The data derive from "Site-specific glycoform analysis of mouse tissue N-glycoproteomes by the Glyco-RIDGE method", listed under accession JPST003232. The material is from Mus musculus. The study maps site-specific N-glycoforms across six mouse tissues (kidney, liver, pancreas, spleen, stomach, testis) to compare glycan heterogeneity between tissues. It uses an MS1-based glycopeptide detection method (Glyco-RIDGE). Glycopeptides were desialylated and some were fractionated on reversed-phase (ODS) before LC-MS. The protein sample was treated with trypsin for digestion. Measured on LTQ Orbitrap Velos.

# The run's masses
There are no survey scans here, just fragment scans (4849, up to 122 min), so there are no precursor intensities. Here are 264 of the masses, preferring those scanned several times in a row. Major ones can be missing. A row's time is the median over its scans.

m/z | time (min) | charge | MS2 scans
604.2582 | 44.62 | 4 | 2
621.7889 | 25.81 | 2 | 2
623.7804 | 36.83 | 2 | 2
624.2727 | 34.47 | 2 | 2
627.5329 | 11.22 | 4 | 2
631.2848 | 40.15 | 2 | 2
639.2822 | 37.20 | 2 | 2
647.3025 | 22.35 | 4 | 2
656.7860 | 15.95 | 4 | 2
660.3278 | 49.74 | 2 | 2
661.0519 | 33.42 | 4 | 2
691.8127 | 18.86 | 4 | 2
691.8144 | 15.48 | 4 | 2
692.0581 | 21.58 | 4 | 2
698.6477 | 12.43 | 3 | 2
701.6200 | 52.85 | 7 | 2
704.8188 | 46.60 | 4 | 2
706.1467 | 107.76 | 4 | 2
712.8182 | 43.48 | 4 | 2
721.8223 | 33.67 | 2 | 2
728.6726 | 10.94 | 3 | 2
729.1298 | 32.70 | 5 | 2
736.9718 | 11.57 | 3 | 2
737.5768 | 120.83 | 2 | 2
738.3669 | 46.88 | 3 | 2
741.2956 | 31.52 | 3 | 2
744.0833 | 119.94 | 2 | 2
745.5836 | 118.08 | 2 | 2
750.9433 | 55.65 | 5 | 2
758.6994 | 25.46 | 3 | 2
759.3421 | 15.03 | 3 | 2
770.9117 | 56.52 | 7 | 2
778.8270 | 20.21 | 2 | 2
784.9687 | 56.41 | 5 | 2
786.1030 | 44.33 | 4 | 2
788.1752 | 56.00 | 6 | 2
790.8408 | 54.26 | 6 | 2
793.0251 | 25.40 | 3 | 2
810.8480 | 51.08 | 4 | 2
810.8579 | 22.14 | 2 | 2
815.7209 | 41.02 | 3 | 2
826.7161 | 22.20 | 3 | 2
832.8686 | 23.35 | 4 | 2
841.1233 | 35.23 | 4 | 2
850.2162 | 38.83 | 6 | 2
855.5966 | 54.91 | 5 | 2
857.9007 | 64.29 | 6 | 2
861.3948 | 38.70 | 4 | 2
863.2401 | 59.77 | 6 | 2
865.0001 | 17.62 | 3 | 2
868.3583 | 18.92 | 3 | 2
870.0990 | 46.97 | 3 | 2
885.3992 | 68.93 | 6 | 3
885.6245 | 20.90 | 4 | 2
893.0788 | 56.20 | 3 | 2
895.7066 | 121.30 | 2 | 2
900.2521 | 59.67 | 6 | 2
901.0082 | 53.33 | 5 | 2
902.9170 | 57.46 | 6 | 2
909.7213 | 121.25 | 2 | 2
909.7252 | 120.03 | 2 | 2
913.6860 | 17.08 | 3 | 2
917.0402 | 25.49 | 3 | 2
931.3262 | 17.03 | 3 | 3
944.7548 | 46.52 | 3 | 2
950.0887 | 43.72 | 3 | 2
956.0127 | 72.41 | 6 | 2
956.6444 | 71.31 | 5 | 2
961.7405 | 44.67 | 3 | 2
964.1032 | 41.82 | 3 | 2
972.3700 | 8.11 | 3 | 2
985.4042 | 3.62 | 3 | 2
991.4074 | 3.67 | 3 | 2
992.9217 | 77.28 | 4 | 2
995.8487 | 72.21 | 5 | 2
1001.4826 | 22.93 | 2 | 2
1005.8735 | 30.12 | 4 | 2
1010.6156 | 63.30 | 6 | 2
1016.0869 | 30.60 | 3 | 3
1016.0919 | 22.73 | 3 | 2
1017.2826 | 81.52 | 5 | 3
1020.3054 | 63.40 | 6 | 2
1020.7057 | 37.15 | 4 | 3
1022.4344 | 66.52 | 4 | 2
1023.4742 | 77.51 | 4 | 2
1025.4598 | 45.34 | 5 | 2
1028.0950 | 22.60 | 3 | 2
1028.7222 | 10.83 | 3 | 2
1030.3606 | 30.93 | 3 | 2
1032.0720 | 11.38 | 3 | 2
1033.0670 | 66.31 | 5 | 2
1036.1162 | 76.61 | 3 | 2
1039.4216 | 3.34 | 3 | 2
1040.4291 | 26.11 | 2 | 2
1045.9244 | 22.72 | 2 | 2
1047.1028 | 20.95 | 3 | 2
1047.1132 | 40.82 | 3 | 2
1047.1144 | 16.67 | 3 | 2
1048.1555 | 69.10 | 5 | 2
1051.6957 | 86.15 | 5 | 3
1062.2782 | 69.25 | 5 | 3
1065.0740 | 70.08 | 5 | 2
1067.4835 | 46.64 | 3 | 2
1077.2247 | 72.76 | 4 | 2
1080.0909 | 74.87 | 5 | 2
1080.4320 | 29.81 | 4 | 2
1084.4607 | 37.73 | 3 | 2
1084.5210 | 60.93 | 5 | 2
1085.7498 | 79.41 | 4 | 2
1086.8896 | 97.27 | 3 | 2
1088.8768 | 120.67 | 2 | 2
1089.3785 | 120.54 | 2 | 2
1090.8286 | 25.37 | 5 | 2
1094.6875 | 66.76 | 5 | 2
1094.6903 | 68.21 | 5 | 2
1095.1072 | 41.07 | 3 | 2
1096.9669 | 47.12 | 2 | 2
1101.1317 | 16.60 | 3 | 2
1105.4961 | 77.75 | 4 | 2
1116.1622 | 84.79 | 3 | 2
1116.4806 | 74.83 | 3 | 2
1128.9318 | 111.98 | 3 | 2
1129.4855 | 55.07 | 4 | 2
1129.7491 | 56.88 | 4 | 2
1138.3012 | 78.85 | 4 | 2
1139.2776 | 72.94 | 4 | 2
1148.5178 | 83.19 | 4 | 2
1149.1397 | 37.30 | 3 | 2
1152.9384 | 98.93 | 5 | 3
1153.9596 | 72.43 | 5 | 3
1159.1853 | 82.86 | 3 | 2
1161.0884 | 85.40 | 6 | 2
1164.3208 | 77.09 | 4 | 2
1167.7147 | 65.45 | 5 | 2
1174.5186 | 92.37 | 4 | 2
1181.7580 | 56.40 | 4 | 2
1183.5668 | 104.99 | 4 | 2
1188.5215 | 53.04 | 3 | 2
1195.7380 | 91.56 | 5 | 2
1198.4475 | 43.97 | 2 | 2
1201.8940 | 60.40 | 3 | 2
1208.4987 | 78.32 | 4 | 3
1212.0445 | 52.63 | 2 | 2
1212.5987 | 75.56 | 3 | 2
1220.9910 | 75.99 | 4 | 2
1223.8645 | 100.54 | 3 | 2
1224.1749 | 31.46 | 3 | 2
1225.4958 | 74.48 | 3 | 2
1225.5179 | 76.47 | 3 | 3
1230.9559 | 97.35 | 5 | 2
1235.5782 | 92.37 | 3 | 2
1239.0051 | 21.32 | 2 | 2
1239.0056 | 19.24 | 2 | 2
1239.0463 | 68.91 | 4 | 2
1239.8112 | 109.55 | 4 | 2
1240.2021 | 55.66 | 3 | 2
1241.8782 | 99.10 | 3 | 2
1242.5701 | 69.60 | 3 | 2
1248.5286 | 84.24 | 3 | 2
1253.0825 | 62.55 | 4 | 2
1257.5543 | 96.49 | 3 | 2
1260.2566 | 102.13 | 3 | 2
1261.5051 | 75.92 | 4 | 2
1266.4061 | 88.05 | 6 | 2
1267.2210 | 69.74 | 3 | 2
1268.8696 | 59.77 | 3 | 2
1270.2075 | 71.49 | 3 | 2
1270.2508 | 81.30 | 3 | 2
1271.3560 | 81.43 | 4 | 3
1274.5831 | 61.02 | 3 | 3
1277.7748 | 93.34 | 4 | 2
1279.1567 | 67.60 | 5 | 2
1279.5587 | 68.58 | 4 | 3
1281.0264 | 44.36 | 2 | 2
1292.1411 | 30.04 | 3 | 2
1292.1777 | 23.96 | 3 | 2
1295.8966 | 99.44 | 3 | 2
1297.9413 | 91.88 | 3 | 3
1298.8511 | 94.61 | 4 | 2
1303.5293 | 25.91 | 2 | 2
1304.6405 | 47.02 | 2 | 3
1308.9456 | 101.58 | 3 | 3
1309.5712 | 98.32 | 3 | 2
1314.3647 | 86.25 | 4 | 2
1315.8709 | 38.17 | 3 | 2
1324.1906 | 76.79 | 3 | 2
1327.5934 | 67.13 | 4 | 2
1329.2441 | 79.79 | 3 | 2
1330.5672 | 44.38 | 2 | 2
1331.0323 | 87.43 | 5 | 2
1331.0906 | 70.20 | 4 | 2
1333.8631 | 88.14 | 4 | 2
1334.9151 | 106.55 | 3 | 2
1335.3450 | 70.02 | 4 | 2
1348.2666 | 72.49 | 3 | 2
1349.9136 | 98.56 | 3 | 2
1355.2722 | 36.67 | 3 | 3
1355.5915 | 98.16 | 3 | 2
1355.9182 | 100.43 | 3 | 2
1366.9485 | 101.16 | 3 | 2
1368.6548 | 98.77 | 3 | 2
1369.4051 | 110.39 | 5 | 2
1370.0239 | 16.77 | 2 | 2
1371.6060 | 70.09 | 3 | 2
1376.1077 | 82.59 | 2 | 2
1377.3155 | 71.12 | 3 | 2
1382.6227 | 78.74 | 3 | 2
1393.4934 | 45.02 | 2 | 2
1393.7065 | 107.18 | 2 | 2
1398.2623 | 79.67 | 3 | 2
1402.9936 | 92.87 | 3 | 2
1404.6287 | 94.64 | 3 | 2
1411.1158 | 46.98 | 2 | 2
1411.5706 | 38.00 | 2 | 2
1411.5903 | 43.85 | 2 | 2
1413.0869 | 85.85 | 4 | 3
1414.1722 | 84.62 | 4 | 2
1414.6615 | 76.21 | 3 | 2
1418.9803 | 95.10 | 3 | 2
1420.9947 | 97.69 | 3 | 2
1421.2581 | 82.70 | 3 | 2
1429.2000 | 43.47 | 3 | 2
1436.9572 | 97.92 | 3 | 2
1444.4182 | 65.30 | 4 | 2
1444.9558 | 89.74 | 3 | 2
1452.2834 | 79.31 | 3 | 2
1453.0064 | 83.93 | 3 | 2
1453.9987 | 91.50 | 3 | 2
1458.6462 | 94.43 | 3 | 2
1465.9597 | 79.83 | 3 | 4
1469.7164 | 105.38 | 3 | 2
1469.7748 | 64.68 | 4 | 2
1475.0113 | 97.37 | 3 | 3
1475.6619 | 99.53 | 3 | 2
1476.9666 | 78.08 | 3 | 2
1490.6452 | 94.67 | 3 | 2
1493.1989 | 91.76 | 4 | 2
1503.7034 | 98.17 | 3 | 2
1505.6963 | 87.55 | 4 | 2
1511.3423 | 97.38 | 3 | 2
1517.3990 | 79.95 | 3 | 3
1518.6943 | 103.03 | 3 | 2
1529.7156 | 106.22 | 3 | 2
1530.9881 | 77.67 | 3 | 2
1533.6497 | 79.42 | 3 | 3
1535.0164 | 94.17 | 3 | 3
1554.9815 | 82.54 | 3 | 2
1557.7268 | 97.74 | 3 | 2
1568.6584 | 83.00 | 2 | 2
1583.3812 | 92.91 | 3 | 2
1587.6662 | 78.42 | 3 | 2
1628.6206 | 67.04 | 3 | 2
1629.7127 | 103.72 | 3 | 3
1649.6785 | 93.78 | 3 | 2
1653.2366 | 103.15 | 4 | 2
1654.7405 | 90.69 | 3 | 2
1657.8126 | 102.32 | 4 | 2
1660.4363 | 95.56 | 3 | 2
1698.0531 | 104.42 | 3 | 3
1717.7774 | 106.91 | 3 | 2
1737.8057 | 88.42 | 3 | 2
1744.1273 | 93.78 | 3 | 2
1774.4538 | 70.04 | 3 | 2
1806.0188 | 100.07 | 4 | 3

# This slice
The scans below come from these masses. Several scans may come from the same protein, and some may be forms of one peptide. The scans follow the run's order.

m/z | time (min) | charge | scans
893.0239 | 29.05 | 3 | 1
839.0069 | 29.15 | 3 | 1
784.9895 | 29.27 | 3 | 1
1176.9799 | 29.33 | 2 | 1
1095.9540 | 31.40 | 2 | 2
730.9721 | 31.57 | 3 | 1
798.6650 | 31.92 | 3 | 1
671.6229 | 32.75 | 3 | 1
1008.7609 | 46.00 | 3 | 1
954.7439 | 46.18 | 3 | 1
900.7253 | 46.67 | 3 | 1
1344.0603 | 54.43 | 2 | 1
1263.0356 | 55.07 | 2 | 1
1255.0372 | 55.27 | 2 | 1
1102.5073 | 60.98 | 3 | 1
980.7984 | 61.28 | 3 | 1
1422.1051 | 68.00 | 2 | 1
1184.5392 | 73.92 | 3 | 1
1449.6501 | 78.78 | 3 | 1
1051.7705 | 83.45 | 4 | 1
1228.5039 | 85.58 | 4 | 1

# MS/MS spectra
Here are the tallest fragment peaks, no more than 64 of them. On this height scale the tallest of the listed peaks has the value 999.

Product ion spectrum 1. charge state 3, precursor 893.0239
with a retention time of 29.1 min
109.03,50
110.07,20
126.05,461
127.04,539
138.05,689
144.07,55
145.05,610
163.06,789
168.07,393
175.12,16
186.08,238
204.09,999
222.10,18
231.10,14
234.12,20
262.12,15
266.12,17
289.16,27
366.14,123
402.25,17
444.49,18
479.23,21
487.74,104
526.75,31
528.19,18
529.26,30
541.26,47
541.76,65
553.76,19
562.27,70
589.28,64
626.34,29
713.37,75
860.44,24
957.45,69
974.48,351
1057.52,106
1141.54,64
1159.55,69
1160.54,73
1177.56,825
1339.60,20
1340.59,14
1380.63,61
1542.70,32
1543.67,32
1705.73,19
Interpretation: N[+1702.5813]FSSHINR (prob. 0.90)
What each peak is: 110.07 [imm. H]; 138.05 [HexNAc fragment]; 144.07 [HexNAc fragment]; 168.07 [HexNAc-2H2O]; 175.12 [y(1)]; 186.08 [HexNAc-H2O]; 204.09 [HexNAc]; 234.12 [a(2)]; 262.12 [b(2)]; 289.16 [y(2)]; 366.14 [HexHexNAc]; 402.25 [y(3)]; 487.74 [Y0(2+)]; 528.19 [Hex2HexNAc]; 589.28 [Y1(2+)]; 626.34 [y(5)]; 713.37 [y(6)]; 860.44 [y(7)]; 974.48 [Y0]; 1177.56 [Y1]; 1380.63 [Y2]; 1542.70 [Y3]

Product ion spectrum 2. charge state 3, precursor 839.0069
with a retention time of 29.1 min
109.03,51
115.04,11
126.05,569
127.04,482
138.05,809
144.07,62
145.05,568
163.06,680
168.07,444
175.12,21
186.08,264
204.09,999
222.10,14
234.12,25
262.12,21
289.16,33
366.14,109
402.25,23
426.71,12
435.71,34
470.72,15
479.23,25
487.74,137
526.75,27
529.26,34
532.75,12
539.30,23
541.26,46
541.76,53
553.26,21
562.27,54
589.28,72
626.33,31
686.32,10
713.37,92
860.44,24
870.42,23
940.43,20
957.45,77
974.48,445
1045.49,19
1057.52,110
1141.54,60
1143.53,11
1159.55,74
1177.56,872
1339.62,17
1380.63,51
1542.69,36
Interpretation: N[+1540.5285]FSSHINR (prob. 0.90)
What each peak is: 138.05 [HexNAc fragment]; 144.07 [HexNAc fragment]; 168.07 [HexNAc-2H2O]; 175.12 [y(1)]; 186.08 [HexNAc-H2O]; 204.09 [HexNAc]; 234.12 [a(2)]; 262.12 [b(2)]; 289.16 [y(2)]; 366.14 [HexHexNAc]; 402.25 [y(3)]; 487.74 [Y0(2+)]; 539.30 [y(4)]; 589.28 [Y1(2+)]; 626.33 [y(5)]; 686.32 [b(6)]; 713.37 [y(6)]; 860.44 [y(7)]; 974.48 [Y0]; 1177.56 [Y1]; 1380.63 [Y2]; 1542.69 [Y3]

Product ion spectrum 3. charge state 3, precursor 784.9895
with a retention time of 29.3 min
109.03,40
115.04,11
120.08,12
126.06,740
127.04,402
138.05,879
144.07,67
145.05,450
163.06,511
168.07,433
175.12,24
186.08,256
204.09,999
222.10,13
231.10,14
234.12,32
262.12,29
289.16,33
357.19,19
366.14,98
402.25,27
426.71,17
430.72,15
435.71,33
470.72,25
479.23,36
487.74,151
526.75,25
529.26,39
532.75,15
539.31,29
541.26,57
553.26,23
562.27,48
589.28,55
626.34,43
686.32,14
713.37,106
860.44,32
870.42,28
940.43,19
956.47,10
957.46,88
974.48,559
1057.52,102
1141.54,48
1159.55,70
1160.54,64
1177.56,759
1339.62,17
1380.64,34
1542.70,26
Interpretation: N[+1378.4757]FSSHINR (prob. 0.90)
What each peak is: 120.08 [imm. F]; 138.05 [HexNAc fragment]; 144.07 [HexNAc fragment]; 168.07 [HexNAc-2H2O]; 175.12 [y(1)]; 186.08 [HexNAc-H2O]; 204.09 [HexNAc]; 234.12 [a(2)]; 262.12 [b(2)]; 289.16 [y(2)]; 357.19 [y(6)(2+)]; 366.14 [HexHexNAc]; 402.25 [y(3)]; 430.72 [y(7)(2+)]; 487.74 [Y0(2+)]; 539.31 [y(4)]; 589.28 [Y1(2+)]; 626.34 [y(5)]; 686.32 [b(6)]; 713.37 [y(6)]; 860.44 [y(7)]; 974.48 [Y0]; 1177.56 [Y1]; 1380.64 [Y2]; 1542.70 [Y3]

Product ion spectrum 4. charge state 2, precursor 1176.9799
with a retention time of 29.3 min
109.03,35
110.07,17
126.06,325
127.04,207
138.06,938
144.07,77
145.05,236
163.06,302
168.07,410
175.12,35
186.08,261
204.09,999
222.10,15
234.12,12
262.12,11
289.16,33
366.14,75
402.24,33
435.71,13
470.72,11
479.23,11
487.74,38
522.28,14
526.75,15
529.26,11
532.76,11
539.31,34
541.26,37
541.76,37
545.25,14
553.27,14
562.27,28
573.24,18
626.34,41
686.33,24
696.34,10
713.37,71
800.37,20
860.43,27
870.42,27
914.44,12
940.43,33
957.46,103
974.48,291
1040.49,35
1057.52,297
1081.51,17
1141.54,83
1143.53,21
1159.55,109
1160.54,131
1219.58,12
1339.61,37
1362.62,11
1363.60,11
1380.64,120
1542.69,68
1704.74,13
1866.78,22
Interpretation: N[+1378.4757]FSSHINR (prob. 0.90)
What each peak is: 110.07 [imm. H]; 138.06 [HexNAc fragment]; 144.07 [HexNAc fragment]; 168.07 [HexNAc-2H2O]; 175.12 [y(1)]; 186.08 [HexNAc-H2O]; 204.09 [HexNAc]; 234.12 [a(2)]; 262.12 [b(2)]; 289.16 [y(2)]; 366.14 [HexHexNAc]; 402.24 [y(3)]; 487.74 [Y0(2+)]; 522.28 [y(4)-NH3]; 539.31 [y(4)]; 545.25 [a(5)]; 573.24 [b(5)]; 626.34 [y(5)]; 686.33 [b(6)]; 696.34 [y(6)-NH3]; 713.37 [y(6)]; 800.37 [b(7)]; 860.43 [y(7)]; 974.48 [Y0]; 1380.64 [Y2]; 1542.69 [Y3]; 1704.74 [Y4]

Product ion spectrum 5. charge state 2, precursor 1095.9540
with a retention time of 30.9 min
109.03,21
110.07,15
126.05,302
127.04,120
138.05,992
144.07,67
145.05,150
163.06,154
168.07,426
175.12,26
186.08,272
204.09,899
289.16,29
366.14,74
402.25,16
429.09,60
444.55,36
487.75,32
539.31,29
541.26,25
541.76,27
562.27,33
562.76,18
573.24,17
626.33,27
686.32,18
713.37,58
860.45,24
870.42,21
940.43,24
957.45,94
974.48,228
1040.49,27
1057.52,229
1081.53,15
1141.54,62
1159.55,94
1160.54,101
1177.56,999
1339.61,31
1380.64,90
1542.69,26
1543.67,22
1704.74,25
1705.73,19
Interpretation: N[+1216.4229]FSSHINR (prob. 0.90)
What each peak is: 110.07 [imm. H]; 138.05 [HexNAc fragment]; 144.07 [HexNAc fragment]; 168.07 [HexNAc-2H2O]; 175.12 [y(1)]; 186.08 [HexNAc-H2O]; 204.09 [HexNAc]; 289.16 [y(2)]; 366.14 [HexHexNAc]; 402.25 [y(3)]; 487.75 [Y0(2+)]; 539.31 [y(4)]; 573.24 [b(5)]; 626.33 [y(5)]; 686.32 [b(6)]; 713.37 [y(6)]; 860.45 [y(7)]; 974.48 [Y0]; 1177.56 [Y1]; 1380.64 [Y2]; 1542.69 [Y3]; 1704.74 [Y4]

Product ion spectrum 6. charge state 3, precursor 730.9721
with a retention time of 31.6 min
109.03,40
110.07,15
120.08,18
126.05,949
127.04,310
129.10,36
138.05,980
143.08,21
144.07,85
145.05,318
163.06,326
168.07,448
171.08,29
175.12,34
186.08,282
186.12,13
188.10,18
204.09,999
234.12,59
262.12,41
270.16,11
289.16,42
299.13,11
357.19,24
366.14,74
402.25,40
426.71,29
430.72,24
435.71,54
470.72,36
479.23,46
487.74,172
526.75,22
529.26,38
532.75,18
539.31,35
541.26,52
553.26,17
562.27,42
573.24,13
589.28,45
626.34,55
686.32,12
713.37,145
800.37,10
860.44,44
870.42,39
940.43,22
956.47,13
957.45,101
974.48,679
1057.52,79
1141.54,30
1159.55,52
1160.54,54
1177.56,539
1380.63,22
Interpretation: N[+1216.4229]FSSHINR (prob. 0.90)
What each peak is: 110.07 [imm. H]; 120.08 [imm. F]; 138.05 [HexNAc fragment]; 144.07 [HexNAc fragment]; 168.07 [HexNAc-2H2O]; 175.12 [y(1)]; 186.08 [HexNAc-H2O]; 204.09 [HexNAc]; 234.12 [a(2)]; 262.12 [b(2)]; 270.16 [y(4)(2+)]; 289.16 [y(2)]; 357.19 [y(6)(2+)]; 366.14 [HexHexNAc]; 402.25 [y(3)]; 430.72 [y(7)(2+)]; 487.74 [Y0(2+)]; 539.31 [y(4)]; 573.24 [b(5)]; 589.28 [Y1(2+)]; 626.34 [y(5)]; 686.32 [b(6)]; 713.37 [y(6)]; 800.37 [b(7)]; 860.44 [y(7)]; 974.48 [Y0]; 1177.56 [Y1]; 1380.63 [Y2]

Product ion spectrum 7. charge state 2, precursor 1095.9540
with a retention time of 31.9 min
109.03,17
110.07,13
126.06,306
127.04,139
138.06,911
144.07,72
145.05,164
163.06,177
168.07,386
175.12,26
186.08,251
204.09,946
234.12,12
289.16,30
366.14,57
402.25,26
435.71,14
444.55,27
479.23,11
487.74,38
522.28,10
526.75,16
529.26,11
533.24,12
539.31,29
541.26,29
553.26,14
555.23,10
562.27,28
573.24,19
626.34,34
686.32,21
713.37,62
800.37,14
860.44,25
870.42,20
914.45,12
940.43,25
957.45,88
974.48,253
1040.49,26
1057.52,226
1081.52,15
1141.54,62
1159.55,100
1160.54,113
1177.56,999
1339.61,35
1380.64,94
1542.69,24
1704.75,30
Interpretation: N[+1216.4229]FSSHINR (prob. 0.90)
What each peak is: 110.07 [imm. H]; 138.06 [HexNAc fragment]; 144.07 [HexNAc fragment]; 168.07 [HexNAc-2H2O]; 175.12 [y(1)]; 186.08 [HexNAc-H2O]; 204.09 [HexNAc]; 234.12 [a(2)]; 289.16 [y(2)]; 366.14 [HexHexNAc]; 402.25 [y(3)]; 487.74 [Y0(2+)]; 522.28 [y(4)-NH3]; 539.31 [y(4)]; 555.23 [b(5)-H2O]; 573.24 [b(5)]; 626.34 [y(5)]; 686.32 [b(6)]; 713.37 [y(6)]; 800.37 [b(7)]; 860.44 [y(7)]; 974.48 [Y0]; 1177.56 [Y1]; 1380.64 [Y2]; 1542.69 [Y3]; 1704.75 [Y4]

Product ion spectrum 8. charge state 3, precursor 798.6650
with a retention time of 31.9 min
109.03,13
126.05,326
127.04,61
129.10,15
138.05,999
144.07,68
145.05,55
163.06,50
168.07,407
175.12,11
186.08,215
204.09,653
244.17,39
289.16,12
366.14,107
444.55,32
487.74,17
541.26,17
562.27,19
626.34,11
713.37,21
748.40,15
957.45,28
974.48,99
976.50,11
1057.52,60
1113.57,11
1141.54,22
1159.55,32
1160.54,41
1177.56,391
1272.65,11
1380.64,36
Interpretation: N[+1419.5022]FSSHINR (prob. 0.90)
What each peak is: 138.05 [HexNAc fragment]; 144.07 [HexNAc fragment]; 168.07 [HexNAc-2H2O]; 175.12 [y(1)]; 186.08 [HexNAc-H2O]; 204.09 [HexNAc]; 289.16 [y(2)]; 366.14 [HexHexNAc]; 487.74 [Y0(2+)]; 626.34 [y(5)]; 713.37 [y(6)]; 974.48 [Y0]; 1177.56 [Y1]; 1380.64 [Y2]

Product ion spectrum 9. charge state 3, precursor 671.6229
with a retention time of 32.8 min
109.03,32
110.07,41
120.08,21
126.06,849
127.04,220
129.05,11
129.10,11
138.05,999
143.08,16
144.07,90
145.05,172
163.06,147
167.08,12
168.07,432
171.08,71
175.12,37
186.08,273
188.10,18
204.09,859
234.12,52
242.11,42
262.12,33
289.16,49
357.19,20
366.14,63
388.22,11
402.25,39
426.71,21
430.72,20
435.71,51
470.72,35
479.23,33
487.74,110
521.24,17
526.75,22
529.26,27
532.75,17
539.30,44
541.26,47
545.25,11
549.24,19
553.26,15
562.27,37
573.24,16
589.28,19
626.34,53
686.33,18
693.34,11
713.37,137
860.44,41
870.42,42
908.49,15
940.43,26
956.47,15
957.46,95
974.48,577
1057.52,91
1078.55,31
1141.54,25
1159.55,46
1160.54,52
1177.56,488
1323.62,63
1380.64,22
Interpretation: N[+1038.3751]FSSHINR (prob. 0.90)
What each peak is: 110.07 [imm. H]; 120.08 [imm. F]; 138.05 [HexNAc fragment]; 144.07 [HexNAc fragment]; 168.07 [HexNAc-2H2O]; 175.12 [y(1)]; 186.08 [HexNAc-H2O]; 204.09 [HexNAc]; 234.12 [a(2)]; 262.12 [b(2)]; 289.16 [y(2)]; 357.19 [y(6)(2+)]; 366.14 [HexHexNAc]; 402.25 [y(3)]; 430.72 [y(7)(2+)]; 487.74 [Y0(2+)]; 539.30 [y(4)]; 545.25 [a(5)]; 573.24 [b(5)]; 589.28 [Y1(2+)]; 626.34 [y(5)]; 686.33 [b(6)]; 713.37 [y(6)]; 860.44 [y(7)]; 974.48 [Y0]; 1177.56 [Y1]; 1323.62 [Y1+Fuc]; 1380.64 [Y2]

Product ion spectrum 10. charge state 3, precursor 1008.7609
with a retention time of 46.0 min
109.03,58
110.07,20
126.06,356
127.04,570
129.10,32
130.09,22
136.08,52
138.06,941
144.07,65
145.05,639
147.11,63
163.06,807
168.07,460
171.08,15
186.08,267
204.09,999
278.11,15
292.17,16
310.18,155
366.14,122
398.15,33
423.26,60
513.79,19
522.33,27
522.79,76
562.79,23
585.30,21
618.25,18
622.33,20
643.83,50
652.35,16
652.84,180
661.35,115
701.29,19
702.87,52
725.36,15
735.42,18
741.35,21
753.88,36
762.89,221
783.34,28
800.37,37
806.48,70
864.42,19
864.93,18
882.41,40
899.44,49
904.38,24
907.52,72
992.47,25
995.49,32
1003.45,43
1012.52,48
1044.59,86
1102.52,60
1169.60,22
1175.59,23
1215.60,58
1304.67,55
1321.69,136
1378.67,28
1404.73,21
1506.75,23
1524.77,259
Interpretation: YN[+1702.5813]HTGQVVIYK (prob. 0.90)
What each peak is: 110.07 [imm. H]; 129.10 [y(1)-H2O]; 130.09 [y(1)-NH3]; 136.08 [imm. Y]; 138.06 [HexNAc fragment]; 144.07 [HexNAc fragment]; 147.11 [y(1)]; 168.07 [HexNAc-2H2O]; 186.08 [HexNAc-H2O]; 204.09 [HexNAc]; 278.11 [b(2)]; 292.17 [y(2)-H2O]; 310.18 [y(2)]; 366.14 [HexHexNAc]; 398.15 [b(3)-NH3]; 423.26 [y(3)]; 513.79 [y(9)-H2O(2+)]; 522.33 [y(4)]; 522.79 [y(9)(2+)]; 661.35 [Y0(2+)]; 701.29 [b(6)]; 762.89 [Y1(2+)]; 783.34 [b(7)-NH3]; 800.37 [b(7)]; 806.48 [y(7)]; 864.42 [Y2(2+)]; 882.41 [b(8)-NH3]; 899.44 [b(8)]; 907.52 [y(8)]; 995.49 [b(9)-NH3]; 1012.52 [b(9)]; 1044.59 [y(9)]; 1175.59 [b(10)]; 1321.69 [Y0]; 1524.77 [Y1]

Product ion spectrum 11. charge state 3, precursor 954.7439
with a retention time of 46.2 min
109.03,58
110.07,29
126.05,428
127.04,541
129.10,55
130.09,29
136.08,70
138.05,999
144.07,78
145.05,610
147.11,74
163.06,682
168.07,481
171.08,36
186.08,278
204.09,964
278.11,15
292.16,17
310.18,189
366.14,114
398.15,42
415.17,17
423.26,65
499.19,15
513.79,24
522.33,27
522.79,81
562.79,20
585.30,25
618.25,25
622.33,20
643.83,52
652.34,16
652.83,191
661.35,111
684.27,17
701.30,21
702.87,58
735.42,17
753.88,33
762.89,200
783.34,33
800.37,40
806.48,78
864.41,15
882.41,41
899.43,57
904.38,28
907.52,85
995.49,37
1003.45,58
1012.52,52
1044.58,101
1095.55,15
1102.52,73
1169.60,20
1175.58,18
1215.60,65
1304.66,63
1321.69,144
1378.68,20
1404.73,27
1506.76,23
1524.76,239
Interpretation: YN[+1540.5285]HTGQVVIYK (prob. 0.90)
What each peak is: 110.07 [imm. H]; 129.10 [y(1)-H2O]; 130.09 [y(1)-NH3]; 136.08 [imm. Y]; 138.05 [HexNAc fragment]; 144.07 [HexNAc fragment]; 147.11 [y(1)]; 168.07 [HexNAc-2H2O]; 186.08 [HexNAc-H2O]; 204.09 [HexNAc]; 278.11 [b(2)]; 292.16 [y(2)-H2O]; 310.18 [y(2)]; 366.14 [HexHexNAc]; 398.15 [b(3)-NH3]; 415.17 [b(3)]; 423.26 [y(3)]; 499.19 [b(4)-NH3]; 513.79 [y(9)-H2O(2+)]; 522.33 [y(4)]; 522.79 [y(9)(2+)]; 661.35 [Y0(2+)]; 684.27 [b(6)-NH3]; 701.30 [b(6)]; 762.89 [Y1(2+)]; 783.34 [b(7)-NH3]; 800.37 [b(7)]; 806.48 [y(7)]; 882.41 [b(8)-NH3]; 899.43 [b(8)]; 907.52 [y(8)]; 995.49 [b(9)-NH3]; 1012.52 [b(9)]; 1044.58 [y(9)]; 1175.58 [b(10)]; 1321.69 [Y0]; 1524.76 [Y1]

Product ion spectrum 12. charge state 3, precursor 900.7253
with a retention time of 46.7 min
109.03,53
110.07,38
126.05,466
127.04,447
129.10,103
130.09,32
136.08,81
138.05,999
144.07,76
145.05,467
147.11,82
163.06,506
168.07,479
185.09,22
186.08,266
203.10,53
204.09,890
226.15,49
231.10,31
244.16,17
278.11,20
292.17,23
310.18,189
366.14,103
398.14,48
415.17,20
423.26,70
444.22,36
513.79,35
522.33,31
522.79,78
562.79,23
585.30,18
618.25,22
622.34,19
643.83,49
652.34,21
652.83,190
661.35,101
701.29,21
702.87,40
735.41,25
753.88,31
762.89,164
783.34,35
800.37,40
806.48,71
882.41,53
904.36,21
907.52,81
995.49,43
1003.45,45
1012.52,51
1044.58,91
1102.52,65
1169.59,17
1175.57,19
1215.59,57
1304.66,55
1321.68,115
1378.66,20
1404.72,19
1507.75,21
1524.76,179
Interpretation: YN[+1378.4757]HTGQVVIYK (prob. 0.90)
What each peak is: 110.07 [imm. H]; 129.10 [y(1)-H2O]; 130.09 [y(1)-NH3]; 136.08 [imm. Y]; 138.05 [HexNAc fragment]; 144.07 [HexNAc fragment]; 147.11 [y(1)]; 168.07 [HexNAc-2H2O]; 186.08 [HexNAc-H2O]; 204.09 [HexNAc]; 278.11 [b(2)]; 292.17 [y(2)-H2O]; 310.18 [y(2)]; 366.14 [HexHexNAc]; 398.14 [b(3)-NH3]; 415.17 [b(3)]; 423.26 [y(3)]; 513.79 [y(9)-H2O(2+)]; 522.33 [y(4)]; 522.79 [y(9)(2+)]; 661.35 [Y0(2+)]; 701.29 [b(6)]; 762.89 [Y1(2+)]; 783.34 [b(7)-NH3]; 800.37 [b(7)]; 806.48 [y(7)]; 882.41 [b(8)-NH3]; 907.52 [y(8)]; 995.49 [b(9)-NH3]; 1012.52 [b(9)]; 1044.58 [y(9)]; 1321.68 [Y0]; 1524.76 [Y1]

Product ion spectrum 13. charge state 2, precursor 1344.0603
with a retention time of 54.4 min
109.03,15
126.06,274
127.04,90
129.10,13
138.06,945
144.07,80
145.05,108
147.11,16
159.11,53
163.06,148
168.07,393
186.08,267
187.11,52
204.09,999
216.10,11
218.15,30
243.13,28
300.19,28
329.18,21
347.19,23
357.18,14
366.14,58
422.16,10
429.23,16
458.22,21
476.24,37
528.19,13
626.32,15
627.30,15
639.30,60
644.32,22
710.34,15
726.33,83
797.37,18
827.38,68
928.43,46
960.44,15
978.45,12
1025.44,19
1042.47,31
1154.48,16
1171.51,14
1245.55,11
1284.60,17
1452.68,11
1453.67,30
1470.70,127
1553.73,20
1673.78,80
Interpretation: SVLEN[+1216.4229]TTSYEEAK (prob. 0.90)
What each peak is: 129.10 [y(1)-H2O]; 138.06 [HexNAc fragment]; 144.07 [HexNAc fragment]; 147.11 [y(1)]; 159.11 [a(2)]; 168.07 [HexNAc-2H2O]; 186.08 [HexNAc-H2O]; 187.11 [b(2)]; 204.09 [HexNAc]; 216.10 [internal NT]; 218.15 [y(2)]; 243.13 [internal LE]; 300.19 [b(3)]; 329.18 [y(3)-H2O]; 347.19 [y(3)]; 357.18 [internal LEN]; 366.14 [HexHexNAc]; 422.16 [internal YEE]; 429.23 [b(4)]; 458.22 [y(4)-H2O]; 476.24 [y(4)]; 528.19 [Hex2HexNAc]; 626.32 [b(6)-H2O]; 627.30 [b(6)-NH3]; 639.30 [y(5)]; 644.32 [b(6)]; 726.33 [y(6)]; 827.38 [y(7)]; 928.43 [y(8)]; 978.45 [b(9)-NH3]; 1025.44 [y(9)-NH3]; 1042.47 [y(9)]; 1154.48 [y(10)-NH3]; 1171.51 [y(10)]; 1284.60 [y(11)]; 1470.70 [Y0]; 1673.78 [Y1]

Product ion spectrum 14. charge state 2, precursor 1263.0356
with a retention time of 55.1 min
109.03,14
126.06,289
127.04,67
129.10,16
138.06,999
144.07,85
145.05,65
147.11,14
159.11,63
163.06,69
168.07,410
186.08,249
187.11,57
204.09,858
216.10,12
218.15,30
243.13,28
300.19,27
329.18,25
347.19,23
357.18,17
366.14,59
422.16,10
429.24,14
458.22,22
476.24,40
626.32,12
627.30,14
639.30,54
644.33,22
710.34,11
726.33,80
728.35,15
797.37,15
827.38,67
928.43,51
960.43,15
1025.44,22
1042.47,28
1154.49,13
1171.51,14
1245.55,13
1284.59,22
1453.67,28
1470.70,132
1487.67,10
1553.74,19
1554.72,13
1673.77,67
Interpretation: SVLEN[+1054.3700]TTSYEEAK (prob. 0.90)
What each peak is: 129.10 [y(1)-H2O]; 138.06 [HexNAc fragment]; 144.07 [HexNAc fragment]; 147.11 [y(1)]; 159.11 [a(2)]; 168.07 [HexNAc-2H2O]; 186.08 [HexNAc-H2O]; 187.11 [b(2)]; 204.09 [HexNAc]; 216.10 [internal NT]; 218.15 [y(2)]; 243.13 [internal LE]; 300.19 [b(3)]; 329.18 [y(3)-H2O]; 347.19 [y(3)]; 357.18 [internal LEN]; 366.14 [HexHexNAc]; 422.16 [internal YEE]; 429.24 [b(4)]; 458.22 [y(4)-H2O]; 476.24 [y(4)]; 626.32 [b(6)-H2O]; 627.30 [b(6)-NH3]; 639.30 [y(5)]; 644.33 [b(6)]; 726.33 [y(6)]; 728.35 [b(7)-NH3]; 827.38 [y(7)]; 928.43 [y(8)]; 1025.44 [y(9)-NH3]; 1042.47 [y(9)]; 1154.49 [y(10)-NH3]; 1171.51 [y(10)]; 1284.59 [y(11)]; 1470.70 [Y0]; 1673.77 [Y1]

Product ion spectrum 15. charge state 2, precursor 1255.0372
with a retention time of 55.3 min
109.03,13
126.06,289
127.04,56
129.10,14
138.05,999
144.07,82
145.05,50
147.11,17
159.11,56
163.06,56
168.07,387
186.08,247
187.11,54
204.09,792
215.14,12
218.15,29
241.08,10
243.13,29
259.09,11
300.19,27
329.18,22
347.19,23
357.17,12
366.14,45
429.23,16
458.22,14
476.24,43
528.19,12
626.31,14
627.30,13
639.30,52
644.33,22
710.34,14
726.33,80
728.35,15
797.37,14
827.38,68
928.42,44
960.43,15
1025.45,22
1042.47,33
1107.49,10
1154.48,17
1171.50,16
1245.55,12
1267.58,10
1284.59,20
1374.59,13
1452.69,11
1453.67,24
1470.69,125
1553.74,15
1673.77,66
Interpretation: SVLENTTSYEEAK, glycosylated (about 1038 Da of glycan, composition uncertain) (prob. 0.90)
What each peak is: 129.10 [y(1)-H2O]; 138.05 [HexNAc fragment]; 144.07 [HexNAc fragment]; 147.11 [y(1)]; 159.11 [a(2)]; 168.07 [HexNAc-2H2O]; 186.08 [HexNAc-H2O]; 187.11 [b(2)]; 204.09 [HexNAc]; 215.14 [internal LE-CO]; 218.15 [y(2)]; 241.08 [internal EE-H2O]; 243.13 [internal LE]; 259.09 [internal EE]; 300.19 [b(3)]; 329.18 [y(3)-H2O]; 347.19 [y(3)]; 357.17 [internal LEN]; 366.14 [HexHexNAc]; 429.23 [b(4)]; 458.22 [y(4)-H2O]; 476.24 [y(4)]; 528.19 [Hex2HexNAc]; 626.31 [b(6)-H2O]; 627.30 [b(6)-NH3]; 639.30 [y(5)]; 644.33 [b(6)]; 726.33 [y(6)]; 728.35 [b(7)-NH3]; 827.38 [y(7)]; 928.42 [y(8)]; 1025.45 [y(9)-NH3]; 1042.47 [y(9)]; 1107.49 [b(10)-NH3]; 1154.48 [y(10)-NH3]; 1171.50 [y(10)]; 1267.58 [y(11)-NH3]; 1284.59 [y(11)]; 1470.69 [Y0]; 1673.77 [Y1]

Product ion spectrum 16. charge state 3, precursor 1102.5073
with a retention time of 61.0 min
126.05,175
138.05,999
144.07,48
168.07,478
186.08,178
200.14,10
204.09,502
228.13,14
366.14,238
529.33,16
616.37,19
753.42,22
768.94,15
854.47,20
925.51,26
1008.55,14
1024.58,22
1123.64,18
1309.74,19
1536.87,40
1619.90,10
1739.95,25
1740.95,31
Interpretation: NISVVVATHSPTLAK, glycosylated (about 1769 Da of glycan, composition uncertain) (prob. 0.90)
What each peak is: 138.05 [HexNAc fragment]; 144.07 [HexNAc fragment]; 168.07 [HexNAc-2H2O]; 186.08 [HexNAc-H2O]; 200.14 [a(2)]; 204.09 [HexNAc]; 228.13 [b(2)]; 366.14 [HexHexNAc]; 529.33 [y(5)]; 616.37 [y(6)]; 753.42 [y(7)]; 768.94 [Y0(2+)]; 854.47 [y(8)]; 925.51 [y(9)]; 1008.55 [b(10)]; 1024.58 [y(10)]; 1123.64 [y(11)]; 1309.74 [y(13)]; 1536.87 [Y0]; 1739.95 [Y1]; 1740.95 [Y1 iso1]

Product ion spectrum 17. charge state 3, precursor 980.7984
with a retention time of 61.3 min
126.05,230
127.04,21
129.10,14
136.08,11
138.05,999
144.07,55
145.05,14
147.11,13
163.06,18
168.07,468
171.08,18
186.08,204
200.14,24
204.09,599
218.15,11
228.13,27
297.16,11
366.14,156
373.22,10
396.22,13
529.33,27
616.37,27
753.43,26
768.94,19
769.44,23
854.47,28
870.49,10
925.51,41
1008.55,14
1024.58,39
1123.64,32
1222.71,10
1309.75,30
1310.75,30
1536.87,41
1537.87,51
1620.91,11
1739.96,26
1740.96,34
Interpretation: NISVVVATHSPTLAK with an N-glycan of about 1404 Da, composition not settled (prob. 0.90)
What each peak is: 129.10 [y(1)-H2O]; 138.05 [HexNAc fragment]; 144.07 [HexNAc fragment]; 147.11 [y(1)]; 168.07 [HexNAc-2H2O]; 186.08 [HexNAc-H2O]; 200.14 [a(2)]; 204.09 [HexNAc]; 218.15 [y(2)]; 228.13 [b(2)]; 297.16 [b(3)-H2O]; 366.14 [HexHexNAc]; 396.22 [b(4)-H2O]; 529.33 [y(5)]; 616.37 [y(6)]; 753.43 [y(7)]; 768.94 [Y0(2+)]; 769.44 [Y0(2+) iso1]; 854.47 [y(8)]; 870.49 [Y1(2+)]; 925.51 [y(9)]; 1008.55 [b(10)]; 1024.58 [y(10)]; 1123.64 [y(11)]; 1222.71 [y(12)]; 1309.75 [y(13)]; 1310.75 [y(13) iso1]; 1536.87 [Y0]; 1537.87 [Y0 iso1]; 1739.96 [Y1]; 1740.96 [Y1 iso1]

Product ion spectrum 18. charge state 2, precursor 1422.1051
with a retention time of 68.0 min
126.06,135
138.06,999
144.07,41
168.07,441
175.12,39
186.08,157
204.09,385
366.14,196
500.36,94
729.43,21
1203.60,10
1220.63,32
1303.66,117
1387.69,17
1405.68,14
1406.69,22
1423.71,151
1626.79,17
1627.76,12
Interpretation: N[+1622.5816]FTENDLLVR (prob. 0.90)
What each peak is: 138.06 [HexNAc fragment]; 144.07 [HexNAc fragment]; 168.07 [HexNAc-2H2O]; 175.12 [y(1)]; 186.08 [HexNAc-H2O]; 204.09 [HexNAc]; 366.14 [HexHexNAc]; 500.36 [y(4)]; 729.43 [y(6)]; 1220.63 [Y0]; 1423.71 [Y1]; 1626.79 [Y2]

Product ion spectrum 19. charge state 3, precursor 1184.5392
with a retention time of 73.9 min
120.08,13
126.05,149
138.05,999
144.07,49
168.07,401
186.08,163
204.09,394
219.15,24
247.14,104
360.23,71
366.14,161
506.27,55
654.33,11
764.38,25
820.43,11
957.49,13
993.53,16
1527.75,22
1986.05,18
Interpretation: no reliable match

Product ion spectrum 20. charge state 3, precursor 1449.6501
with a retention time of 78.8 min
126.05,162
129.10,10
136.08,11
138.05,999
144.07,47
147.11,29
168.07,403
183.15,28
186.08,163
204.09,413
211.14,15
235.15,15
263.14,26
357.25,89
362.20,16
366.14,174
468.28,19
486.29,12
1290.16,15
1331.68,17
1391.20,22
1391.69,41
Interpretation: no peptide assigned

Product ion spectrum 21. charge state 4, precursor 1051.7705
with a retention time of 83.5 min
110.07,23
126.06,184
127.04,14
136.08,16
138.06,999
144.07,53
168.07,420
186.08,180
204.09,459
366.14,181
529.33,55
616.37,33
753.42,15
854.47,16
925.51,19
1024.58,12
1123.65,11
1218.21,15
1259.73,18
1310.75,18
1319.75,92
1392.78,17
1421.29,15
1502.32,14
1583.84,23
Interpretation: FQQLLLRN[+1768.6395]ISVVVATHSPTLAK (prob. 0.90)
What each peak is: 110.07 [imm. H]; 138.06 [HexNAc fragment]; 144.07 [HexNAc fragment]; 168.07 [HexNAc-2H2O]; 186.08 [HexNAc-H2O]; 204.09 [HexNAc]; 366.14 [HexHexNAc]; 529.33 [y(5)]; 616.37 [y(6)]; 753.42 [y(7)]; 854.47 [y(8)]; 925.51 [y(9)]; 1024.58 [y(10)]; 1123.65 [y(11)]; 1218.21 [Y0(2+)]; 1319.75 [Y1(2+)]; 1392.78 [Y1+Fuc(2+)]; 1421.29 [Y2(2+)]; 1502.32 [Y3(2+)]

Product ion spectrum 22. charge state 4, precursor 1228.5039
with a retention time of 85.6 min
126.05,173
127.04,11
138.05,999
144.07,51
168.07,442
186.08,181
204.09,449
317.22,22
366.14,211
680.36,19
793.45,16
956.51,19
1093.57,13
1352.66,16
Interpretation: no confident match

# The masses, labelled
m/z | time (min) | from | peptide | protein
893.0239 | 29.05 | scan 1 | N[+1702.5813]FSSHINR | Pld4
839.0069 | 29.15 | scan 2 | N[+1540.5285]FSSHINR | Pld4
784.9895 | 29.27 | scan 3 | N[+1378.4757]FSSHINR | Pld4
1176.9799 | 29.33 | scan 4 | N[+1378.4757]FSSHINR | Pld4
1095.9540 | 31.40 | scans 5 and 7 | N[+1216.4229]FSSHINR | Pld4
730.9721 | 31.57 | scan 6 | N[+1216.4229]FSSHINR | Pld4
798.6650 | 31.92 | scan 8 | N[+1419.5022]FSSHINR | Pld4
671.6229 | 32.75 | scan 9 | N[+1038.3751]FSSHINR | Pld4
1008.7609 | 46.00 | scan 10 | YN[+1702.5813]HTGQVVIYK | Itga1
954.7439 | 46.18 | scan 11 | YN[+1540.5285]HTGQVVIYK | Itga1
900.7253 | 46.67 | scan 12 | YN[+1378.4757]HTGQVVIYK | Itga1
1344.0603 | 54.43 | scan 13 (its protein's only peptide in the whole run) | SVLEN[+1216.4229]TTSYEEAK | Asah1 (rests on one peptide)
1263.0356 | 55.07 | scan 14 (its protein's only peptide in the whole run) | SVLEN[+1054.3700]TTSYEEAK | Asah1 (rests on one peptide)
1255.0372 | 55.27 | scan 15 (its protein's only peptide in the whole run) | SVLENTTSYEEAK with an N-glycan of about 1038 Da, composition not settled | Asah1 (rests on one peptide)
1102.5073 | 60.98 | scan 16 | NISVVVATHSPTLAK carrying about 1769 Da of N-glycan of unsettled composition | Pld4
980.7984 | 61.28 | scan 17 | NISVVVATHSPTLAK with an N-glycan of about 1404 Da, composition not settled | Pld4
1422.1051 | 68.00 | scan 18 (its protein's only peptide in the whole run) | N[+1622.5816]FTENDLLVR | F2 (rests on one peptide)
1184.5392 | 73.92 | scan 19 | unknown | -
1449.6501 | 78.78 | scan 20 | unknown | -
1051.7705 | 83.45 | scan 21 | FQQLLLRN[+1768.6395]ISVVVATHSPTLAK | Pld4
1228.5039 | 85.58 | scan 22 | unknown | -

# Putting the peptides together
- Scans 1, 2, 3, 4, 5, 6, 7, 8, 9, 16, 17 and 21: 3 peptides of 5'-3' exonuclease PLD4 (Pld4, Q8BG07). These scans cover residues 162-183 and 279-286 of its 503 residues.